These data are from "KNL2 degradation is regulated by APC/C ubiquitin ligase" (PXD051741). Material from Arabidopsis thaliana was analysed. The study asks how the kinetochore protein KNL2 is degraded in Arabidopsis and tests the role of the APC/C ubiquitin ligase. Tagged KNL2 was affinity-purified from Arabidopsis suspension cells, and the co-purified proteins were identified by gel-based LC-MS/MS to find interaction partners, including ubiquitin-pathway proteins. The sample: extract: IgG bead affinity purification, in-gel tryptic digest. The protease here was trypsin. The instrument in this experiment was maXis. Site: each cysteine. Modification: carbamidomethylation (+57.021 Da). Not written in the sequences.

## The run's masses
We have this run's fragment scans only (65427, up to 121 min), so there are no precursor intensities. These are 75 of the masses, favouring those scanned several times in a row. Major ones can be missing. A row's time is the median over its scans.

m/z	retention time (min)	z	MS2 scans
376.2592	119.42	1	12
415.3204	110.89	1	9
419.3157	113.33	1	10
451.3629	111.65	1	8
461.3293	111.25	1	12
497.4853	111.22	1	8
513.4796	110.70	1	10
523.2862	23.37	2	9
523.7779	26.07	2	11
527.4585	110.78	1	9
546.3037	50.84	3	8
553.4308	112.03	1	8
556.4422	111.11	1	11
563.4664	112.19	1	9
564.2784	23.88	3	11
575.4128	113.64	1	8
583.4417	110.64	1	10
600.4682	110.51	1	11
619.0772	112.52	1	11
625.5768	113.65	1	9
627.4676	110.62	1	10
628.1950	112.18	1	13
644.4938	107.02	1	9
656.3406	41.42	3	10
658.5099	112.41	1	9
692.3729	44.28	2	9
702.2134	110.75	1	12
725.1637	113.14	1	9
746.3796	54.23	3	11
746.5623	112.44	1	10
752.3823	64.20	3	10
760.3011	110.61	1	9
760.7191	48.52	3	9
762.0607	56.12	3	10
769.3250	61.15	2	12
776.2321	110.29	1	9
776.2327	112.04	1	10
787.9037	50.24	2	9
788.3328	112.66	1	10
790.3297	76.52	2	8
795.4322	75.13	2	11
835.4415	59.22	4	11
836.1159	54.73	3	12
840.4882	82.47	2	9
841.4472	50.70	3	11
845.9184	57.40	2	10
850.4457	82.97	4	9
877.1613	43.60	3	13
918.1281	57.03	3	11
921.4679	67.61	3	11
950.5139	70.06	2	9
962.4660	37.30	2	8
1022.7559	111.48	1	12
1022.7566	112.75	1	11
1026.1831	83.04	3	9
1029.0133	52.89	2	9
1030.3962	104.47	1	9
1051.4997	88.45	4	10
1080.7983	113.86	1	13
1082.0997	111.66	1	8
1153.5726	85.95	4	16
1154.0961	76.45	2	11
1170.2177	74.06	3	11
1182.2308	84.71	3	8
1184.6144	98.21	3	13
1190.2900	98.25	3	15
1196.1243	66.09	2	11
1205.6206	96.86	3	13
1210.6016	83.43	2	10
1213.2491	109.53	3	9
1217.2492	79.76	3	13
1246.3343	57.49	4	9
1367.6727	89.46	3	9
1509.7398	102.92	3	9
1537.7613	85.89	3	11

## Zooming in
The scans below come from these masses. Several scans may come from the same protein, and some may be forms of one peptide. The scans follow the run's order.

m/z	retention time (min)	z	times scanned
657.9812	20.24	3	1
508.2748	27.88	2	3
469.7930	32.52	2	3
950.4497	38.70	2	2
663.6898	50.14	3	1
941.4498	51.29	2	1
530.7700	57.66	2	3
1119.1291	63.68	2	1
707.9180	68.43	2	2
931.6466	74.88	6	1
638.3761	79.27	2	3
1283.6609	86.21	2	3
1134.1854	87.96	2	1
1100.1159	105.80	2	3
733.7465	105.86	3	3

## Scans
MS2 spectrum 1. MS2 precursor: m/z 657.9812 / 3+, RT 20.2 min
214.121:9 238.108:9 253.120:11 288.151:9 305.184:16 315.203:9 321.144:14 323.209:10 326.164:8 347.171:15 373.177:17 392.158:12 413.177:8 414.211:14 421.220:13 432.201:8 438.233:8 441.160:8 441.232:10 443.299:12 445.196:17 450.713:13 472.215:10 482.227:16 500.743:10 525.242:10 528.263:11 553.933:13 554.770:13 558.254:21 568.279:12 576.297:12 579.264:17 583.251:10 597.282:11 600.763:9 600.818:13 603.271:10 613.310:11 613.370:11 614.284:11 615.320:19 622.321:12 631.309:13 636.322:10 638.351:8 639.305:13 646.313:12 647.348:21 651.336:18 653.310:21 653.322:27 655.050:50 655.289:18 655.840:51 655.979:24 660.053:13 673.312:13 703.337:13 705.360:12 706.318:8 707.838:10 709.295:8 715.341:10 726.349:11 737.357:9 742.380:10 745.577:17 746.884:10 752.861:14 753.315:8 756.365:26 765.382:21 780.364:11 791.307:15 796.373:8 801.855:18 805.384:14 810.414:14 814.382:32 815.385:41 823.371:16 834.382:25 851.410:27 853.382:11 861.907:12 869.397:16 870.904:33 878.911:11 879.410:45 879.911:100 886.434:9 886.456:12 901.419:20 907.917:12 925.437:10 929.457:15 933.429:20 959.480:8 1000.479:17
Best hit: NVETNTPEHVSQTETSAK
Chance of being right: 90%
Peak assignments:
214.12 b(2)
288.15 y(3)-NH3
305.18 y(3)
558.25 b(5)
636.32 y(6)
707.84 y(13)^2
756.37 b(7)
815.39 y(15)^2
834.38 b(15)^2
851.41 y(8)
869.40 b(16)-NH3^2
870.90 y(16)-H2O^2
879.91 y(16)^2
929.46 y(17)^2

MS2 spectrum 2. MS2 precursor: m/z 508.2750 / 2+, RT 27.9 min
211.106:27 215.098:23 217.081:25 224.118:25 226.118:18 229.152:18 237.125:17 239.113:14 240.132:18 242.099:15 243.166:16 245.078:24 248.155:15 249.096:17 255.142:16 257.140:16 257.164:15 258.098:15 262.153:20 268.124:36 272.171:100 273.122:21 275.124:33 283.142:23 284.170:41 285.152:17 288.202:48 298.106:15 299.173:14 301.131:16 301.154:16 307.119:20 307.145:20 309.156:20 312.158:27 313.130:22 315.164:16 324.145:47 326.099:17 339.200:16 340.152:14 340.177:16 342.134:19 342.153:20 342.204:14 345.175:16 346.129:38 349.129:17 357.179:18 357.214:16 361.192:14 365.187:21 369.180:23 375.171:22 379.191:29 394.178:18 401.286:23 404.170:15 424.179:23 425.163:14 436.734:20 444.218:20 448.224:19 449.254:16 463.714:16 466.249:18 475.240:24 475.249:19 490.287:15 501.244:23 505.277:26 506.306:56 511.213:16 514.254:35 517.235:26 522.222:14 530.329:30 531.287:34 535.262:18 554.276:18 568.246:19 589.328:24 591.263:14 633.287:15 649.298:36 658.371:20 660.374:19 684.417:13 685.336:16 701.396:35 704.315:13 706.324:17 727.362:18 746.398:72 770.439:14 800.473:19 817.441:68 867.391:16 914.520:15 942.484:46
Best hit: TPASEELLR
Chance of being right: 90%
Peak assignments:
288.20 y(2)
357.18 b(4)
365.19 y(6)-NH3^2
401.29 y(3)
530.33 y(4)
746.40 y(6)
817.44 y(7)

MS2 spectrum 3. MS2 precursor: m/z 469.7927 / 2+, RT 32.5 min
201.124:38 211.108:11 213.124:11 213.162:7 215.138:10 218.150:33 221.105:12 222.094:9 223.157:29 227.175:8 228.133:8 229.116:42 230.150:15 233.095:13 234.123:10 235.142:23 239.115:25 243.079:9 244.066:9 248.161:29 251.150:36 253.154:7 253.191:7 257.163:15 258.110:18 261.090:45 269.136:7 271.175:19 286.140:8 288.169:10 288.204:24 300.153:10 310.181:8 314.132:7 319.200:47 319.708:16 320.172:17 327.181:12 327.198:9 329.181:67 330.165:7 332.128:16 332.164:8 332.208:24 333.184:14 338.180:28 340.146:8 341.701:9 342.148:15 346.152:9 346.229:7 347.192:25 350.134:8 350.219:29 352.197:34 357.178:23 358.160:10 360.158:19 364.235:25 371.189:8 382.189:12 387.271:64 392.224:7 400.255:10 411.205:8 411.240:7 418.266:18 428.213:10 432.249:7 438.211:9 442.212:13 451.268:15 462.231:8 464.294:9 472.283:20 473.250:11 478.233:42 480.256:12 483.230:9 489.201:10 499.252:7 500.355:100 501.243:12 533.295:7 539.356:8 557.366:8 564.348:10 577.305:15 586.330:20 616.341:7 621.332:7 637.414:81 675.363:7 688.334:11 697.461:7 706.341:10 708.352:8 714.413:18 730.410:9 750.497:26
Best hit: unknown

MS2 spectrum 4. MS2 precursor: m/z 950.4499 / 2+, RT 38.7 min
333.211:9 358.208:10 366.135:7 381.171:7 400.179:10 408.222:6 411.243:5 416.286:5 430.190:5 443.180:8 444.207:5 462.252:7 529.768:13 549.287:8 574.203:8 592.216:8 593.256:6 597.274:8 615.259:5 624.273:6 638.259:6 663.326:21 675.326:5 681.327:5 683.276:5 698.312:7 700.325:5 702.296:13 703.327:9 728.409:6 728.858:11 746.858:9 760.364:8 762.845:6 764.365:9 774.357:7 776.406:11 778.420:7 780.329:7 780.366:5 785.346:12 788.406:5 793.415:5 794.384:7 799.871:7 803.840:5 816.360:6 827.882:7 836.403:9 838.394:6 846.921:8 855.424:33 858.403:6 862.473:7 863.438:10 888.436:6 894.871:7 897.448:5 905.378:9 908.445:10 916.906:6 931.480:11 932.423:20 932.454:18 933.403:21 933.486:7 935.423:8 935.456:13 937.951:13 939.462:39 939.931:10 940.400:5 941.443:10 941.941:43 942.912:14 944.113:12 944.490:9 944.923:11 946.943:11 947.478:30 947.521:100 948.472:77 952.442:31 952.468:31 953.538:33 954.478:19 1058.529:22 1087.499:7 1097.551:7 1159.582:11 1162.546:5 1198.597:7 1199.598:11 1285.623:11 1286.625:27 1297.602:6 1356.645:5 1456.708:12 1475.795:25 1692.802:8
Best hit: LDGNSQSTFSSLNSEVSK
Chance of being right: 99%
Peak assignments:
333.21 y(3)
400.18 b(4)
430.19 internal NSEV
444.21 internal LNSE
462.25 y(4)
549.29 y(5)
597.27 b(6)-H2O
615.26 b(6)
663.33 y(6)
702.30 b(7)
776.41 y(7)
785.35 b(8)-H2O
827.88 y(16)-NH3^2
836.40 y(16)^2
863.44 y(8)
932.42 b(9)-H2O
932.45 y(9)-H2O
933.40 b(9)-NH3
941.44 parent-H2O^2
941.94 parent-NH3^2
1097.55 y(10)
1198.60 y(11)
1285.62 y(12)

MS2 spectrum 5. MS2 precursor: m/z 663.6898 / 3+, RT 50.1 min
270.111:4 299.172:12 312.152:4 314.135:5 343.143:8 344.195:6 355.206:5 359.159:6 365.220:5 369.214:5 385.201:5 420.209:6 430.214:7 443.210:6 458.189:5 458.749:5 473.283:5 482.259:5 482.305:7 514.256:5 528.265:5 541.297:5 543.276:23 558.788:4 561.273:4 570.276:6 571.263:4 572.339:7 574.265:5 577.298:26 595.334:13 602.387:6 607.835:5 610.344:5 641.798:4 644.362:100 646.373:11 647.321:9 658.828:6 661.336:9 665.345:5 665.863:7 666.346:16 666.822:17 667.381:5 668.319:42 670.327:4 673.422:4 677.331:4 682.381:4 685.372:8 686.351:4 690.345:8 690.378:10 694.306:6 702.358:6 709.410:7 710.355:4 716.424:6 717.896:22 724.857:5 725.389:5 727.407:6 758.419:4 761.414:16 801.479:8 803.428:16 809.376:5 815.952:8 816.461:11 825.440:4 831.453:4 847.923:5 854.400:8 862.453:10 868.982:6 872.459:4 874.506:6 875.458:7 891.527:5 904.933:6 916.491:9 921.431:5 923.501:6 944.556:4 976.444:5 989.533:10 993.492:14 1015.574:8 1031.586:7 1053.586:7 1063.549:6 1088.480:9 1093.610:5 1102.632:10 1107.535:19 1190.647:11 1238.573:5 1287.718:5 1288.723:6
Best hit: AATDPVFPPGIVDVHGIQR
Chance of being right: 99%
Peak assignments:
299.17 internal GIQ
312.15 internal DPV
314.14 internal TDP
344.20 internal PVF
355.21 y(6)^2
359.16 b(4)
365.22 internal PPGI
473.28 y(4)
482.26 internal PGIVD
610.34 y(5)
644.36 y(12)^2
702.36 b(7)
709.41 y(6)
717.90 y(13)^2
758.42 y(14)-H2O^2
815.95 y(15)^2
816.46 y(15)^2 13C
923.50 y(8)
1093.61 y(10)
1190.65 y(11)
1287.72 y(12)
1288.72 y(12) 13C

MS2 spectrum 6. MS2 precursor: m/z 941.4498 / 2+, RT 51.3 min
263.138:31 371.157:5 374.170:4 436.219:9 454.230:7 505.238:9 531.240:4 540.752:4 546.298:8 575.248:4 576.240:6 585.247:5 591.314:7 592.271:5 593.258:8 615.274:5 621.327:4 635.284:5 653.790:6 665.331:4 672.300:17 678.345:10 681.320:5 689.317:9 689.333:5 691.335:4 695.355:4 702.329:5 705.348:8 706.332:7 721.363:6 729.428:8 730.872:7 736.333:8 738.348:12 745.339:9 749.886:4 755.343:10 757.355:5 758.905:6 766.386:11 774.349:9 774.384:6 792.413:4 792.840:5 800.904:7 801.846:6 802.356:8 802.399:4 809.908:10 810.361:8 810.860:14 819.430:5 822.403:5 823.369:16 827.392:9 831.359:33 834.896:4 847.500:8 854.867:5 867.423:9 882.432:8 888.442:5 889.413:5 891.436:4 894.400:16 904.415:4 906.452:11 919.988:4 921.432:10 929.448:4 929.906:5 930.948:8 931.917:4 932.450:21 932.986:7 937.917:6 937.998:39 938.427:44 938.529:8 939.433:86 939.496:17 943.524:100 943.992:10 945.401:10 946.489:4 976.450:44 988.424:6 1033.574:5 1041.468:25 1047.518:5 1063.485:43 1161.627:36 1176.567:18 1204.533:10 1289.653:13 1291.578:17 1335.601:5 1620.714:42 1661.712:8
Best hit: EVSNYLLSPSN(+0.98)GNFSPR
Chance of being right: 55%
Other possibilities: EVSNYLLSPSNGN(+0.98)FSPR - 10%
The peaks do not settle the modification site.
Peak assignments for the first candidate:
575.25 b(5)-H2O
576.24 b(5)-NH3
593.26 b(5)
678.35 a(6)
689.32 b(6)-NH3
706.33 b(6)
774.35 y(7)-H2O
802.40 b(7)-NH3
819.43 b(7)
827.39 y(15)^2
888.44 b(8)-H2O
906.45 b(8)
932.45 parent-H2O^2
976.45 y(9)
1063.49 y(10)
1176.57 y(11)
1289.65 y(12)

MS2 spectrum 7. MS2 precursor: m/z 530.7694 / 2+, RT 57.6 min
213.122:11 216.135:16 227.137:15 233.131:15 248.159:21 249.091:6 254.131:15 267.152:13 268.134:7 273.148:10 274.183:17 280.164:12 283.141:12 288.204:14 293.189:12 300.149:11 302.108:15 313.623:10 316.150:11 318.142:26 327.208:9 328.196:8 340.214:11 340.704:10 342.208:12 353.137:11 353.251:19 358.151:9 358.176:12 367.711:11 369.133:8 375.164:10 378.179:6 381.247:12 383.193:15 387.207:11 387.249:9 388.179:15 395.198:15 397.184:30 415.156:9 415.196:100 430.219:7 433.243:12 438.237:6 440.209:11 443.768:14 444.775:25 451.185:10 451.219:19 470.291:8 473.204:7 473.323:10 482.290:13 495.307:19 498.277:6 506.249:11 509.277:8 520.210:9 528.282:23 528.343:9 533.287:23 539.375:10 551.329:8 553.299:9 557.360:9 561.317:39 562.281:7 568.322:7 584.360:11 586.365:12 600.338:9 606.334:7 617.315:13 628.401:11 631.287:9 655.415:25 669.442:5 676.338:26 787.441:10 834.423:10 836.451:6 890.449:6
Best hit: unassigned

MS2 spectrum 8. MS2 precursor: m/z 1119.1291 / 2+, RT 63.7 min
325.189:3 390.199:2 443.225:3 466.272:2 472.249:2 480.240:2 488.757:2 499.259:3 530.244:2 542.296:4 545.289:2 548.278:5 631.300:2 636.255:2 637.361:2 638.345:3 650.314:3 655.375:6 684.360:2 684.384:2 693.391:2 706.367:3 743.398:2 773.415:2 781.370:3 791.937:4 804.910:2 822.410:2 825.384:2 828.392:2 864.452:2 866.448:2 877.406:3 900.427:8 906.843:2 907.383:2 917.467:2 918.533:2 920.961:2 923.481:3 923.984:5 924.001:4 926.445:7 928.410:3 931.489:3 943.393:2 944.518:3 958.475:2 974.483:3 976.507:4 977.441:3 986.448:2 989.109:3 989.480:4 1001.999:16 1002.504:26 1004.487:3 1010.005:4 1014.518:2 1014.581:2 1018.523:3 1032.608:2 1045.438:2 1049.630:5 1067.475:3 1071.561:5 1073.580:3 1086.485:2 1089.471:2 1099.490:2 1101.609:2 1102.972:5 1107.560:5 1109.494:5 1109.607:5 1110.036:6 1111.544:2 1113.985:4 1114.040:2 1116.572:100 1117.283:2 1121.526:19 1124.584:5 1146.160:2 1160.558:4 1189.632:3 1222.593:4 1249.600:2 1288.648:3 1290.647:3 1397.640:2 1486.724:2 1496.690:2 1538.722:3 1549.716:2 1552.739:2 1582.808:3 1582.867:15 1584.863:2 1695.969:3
Best hit: VASANVLPALITLGSDQNLNVK
Chance of being right: 90%
Peak assignments:
443.23 b(5)
542.30 b(6)
637.36 b(7)-H2O
638.35 b(7)-NH3
655.38 b(7)
791.94 y(15)^2
900.43 y(8)-NH3
917.47 y(8)
918.53 b(10)-H2O
974.48 y(9)
1032.61 b(11)-NH3
1049.63 b(11)
1582.87 y(15)
1695.97 y(16)

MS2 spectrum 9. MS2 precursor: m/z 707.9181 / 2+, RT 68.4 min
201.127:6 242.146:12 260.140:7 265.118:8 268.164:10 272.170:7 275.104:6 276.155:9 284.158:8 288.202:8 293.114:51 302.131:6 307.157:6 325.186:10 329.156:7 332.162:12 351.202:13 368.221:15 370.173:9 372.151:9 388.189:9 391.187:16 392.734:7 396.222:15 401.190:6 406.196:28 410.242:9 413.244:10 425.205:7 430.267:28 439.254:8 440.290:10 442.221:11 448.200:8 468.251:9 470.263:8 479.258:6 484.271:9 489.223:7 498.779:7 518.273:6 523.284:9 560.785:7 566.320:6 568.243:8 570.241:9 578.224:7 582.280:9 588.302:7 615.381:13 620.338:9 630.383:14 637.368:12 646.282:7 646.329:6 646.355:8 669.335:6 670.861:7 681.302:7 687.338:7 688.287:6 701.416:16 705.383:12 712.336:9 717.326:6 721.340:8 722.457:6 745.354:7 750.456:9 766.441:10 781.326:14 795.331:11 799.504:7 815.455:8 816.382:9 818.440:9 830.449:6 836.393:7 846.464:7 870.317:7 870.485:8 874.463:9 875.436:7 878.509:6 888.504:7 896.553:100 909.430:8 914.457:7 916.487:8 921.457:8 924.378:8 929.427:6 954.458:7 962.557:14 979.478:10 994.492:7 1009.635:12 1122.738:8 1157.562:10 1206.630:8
Best hit: EYLLPAIQNLLK
Chance of being right: 90%
Peak assignments:
265.12 a(2)
275.10 b(2)-H2O
293.11 b(2)
388.19 b(3)-H2O
406.20 b(3)
410.24 internal PAIQ
615.38 y(5)
637.37 internal PAIQNL
799.50 y(7)
896.55 y(8)
1009.64 y(9)
1122.74 y(10)

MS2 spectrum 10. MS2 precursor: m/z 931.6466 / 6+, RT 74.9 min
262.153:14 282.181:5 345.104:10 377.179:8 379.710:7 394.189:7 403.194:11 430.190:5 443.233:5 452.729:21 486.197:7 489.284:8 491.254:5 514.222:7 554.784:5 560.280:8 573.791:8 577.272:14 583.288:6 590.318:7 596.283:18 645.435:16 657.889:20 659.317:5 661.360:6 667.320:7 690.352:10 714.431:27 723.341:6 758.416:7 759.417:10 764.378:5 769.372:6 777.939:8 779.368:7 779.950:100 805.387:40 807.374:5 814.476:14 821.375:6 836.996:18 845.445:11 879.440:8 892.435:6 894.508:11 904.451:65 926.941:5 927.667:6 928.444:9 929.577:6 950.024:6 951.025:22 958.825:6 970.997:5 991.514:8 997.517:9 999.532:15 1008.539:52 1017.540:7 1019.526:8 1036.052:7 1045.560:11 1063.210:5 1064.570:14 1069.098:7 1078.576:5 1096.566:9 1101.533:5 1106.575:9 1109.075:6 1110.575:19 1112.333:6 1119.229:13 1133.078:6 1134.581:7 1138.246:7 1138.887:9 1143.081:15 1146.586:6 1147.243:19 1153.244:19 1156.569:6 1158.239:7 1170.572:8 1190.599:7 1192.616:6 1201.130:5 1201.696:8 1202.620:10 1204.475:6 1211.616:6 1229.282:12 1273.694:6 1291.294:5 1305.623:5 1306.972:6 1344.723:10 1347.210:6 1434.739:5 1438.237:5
Best hit: no confident match

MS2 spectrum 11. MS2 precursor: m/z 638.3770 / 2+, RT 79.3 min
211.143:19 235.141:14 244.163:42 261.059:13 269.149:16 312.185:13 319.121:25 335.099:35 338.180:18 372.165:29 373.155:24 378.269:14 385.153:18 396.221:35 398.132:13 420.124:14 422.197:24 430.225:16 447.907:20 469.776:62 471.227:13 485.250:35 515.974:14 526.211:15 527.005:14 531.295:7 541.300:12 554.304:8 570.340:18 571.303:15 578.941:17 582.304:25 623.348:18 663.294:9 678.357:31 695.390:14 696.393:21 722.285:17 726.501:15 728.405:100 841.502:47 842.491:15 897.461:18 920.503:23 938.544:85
Best hit: (-17.03)-QIIPLGQWLPK
Chance of being right: 90%
Peak assignments:
244.16 y(2)
372.17 internal GQW
396.22 internal PLGQ
469.78 y(8)^2
485.25 internal LGQW
582.30 internal PLGQW
695.39 internal PLGQWL
728.41 y(6)
841.50 y(7)
938.54 y(8)

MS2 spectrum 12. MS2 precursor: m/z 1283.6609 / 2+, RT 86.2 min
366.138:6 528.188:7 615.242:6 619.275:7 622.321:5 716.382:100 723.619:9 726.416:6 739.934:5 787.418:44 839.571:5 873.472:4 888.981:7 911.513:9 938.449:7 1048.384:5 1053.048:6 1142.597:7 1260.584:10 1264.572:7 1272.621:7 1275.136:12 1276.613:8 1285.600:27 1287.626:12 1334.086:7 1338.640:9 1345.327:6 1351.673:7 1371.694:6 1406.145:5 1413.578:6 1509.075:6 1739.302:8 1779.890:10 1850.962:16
Best hit: VTFLELYNEEISDLLAPEETIK
Chance of being right: 60%
Peak assignments:
716.38 y(6)
787.42 y(7)
1275.14 parent-NH3^2
1351.67 b(11)
1779.89 b(15)

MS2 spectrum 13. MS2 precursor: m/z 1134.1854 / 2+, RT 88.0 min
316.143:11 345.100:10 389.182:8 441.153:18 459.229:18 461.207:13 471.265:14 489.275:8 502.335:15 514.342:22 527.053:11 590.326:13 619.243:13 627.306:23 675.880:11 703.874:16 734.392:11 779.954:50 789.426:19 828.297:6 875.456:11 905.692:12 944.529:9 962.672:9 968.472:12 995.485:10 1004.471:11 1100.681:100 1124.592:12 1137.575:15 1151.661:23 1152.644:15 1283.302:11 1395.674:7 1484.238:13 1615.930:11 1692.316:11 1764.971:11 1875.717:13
Best hit: IFDLLIIVETLPQKLDGVLK
Chance of being right: 40%
Peak assignments:
471.27 b(4)-H2O
489.28 b(4)

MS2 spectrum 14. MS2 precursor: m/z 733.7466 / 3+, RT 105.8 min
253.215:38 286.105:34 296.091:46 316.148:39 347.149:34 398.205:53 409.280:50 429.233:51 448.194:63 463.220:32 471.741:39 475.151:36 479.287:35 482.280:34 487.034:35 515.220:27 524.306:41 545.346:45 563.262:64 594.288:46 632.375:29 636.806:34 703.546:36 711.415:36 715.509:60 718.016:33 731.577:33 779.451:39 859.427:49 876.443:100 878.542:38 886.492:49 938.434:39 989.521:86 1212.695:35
Best hit: DSLILSIVQQLIEDSATVVR
Chance of being right: 90%
Peak assignments:
316.15 b(3)
429.23 b(4)
524.31 b(5)-H2O
545.35 y(5)
632.38 y(6)
859.43 y(8)-NH3
876.44 y(8)
989.52 y(9)

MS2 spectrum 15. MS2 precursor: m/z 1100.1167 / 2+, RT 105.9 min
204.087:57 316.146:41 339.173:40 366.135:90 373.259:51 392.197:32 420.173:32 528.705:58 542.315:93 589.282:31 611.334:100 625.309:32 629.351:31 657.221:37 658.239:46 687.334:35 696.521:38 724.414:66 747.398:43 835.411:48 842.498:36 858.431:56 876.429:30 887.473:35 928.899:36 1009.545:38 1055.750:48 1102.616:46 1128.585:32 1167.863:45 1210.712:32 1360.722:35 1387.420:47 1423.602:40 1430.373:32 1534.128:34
Best hit: DSLILSIVQQLIEDSATVVR
Chance of being right: 90%
Peak assignments:
316.15 b(3)
373.26 y(3)
542.32 b(5)
611.33 b(6)-H2O
629.35 b(6)
724.41 b(7)-H2O
747.40 y(7)
858.43 y(8)-H2O
876.43 y(8)
1102.62 y(10)
1210.71 b(11)

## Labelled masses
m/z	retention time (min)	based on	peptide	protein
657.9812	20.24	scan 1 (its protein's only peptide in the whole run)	NVETNTPEHVSQTETSAK	RAF24 (rests on one peptide)
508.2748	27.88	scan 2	TPASEELLR	KIN5D
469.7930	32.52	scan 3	no label	-
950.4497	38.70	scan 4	LDGNSQSTFSSLNSEVSK	KIN5D
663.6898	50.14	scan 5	AATDPVFPPGIVDVHGIQR	protein-serine/threonine phosphatase (A0A7G2F6K7)
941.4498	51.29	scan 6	EVSNYLLSPSN(+0.98)GNFSPR (uncertain)	Uncharacterized protein T21H19_130 (Q9LF07), if the peptide is right
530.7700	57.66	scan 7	no label	-
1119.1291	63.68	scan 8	VASANVLPALITLGSDQNLNVK	Uncharacterized protein T21H19_130 (Q9LF07)
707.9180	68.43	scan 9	EYLLPAIQNLLK	Uncharacterized protein T21H19_130 (Q9LF07)
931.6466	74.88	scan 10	no label	-
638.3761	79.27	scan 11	(-17.03)-QIIPLGQWLPK	GAMMACAL1 (or a close relative)
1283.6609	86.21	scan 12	VTFLELYNEEISDLLAPEETIK (uncertain)	KIN5D, if the peptide is right
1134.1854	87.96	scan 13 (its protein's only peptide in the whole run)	IFDLLIIVETLPQKLDGVLK (only a guess)	hypothetical protein (A0A7G2E409), if the peptide is right (rests on one peptide)
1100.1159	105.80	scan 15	DSLILSIVQQLIEDSATVVR	Uncharacterized protein T21H19_130 (Q9LF07)
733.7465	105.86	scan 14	DSLILSIVQQLIEDSATVVR	Uncharacterized protein T21H19_130 (Q9LF07)

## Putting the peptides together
- Scans 2 and 4: 2 peptides of Kinesin-like protein KIN-5D (KIN5D, Q9LZU5). These scans cover residues 644-661 and 1002-1010 of its 1058 residues. Scan 12 may belong here too.
- Scans 8, 9, 14 and 15: 3 peptides of Uncharacterized protein T21H19_130 (T21H19_130, Q9LF07). These scans cover residues 578-597, 937-958 and 1065-1076 of its 1189 residues. Scan 6 may belong here too.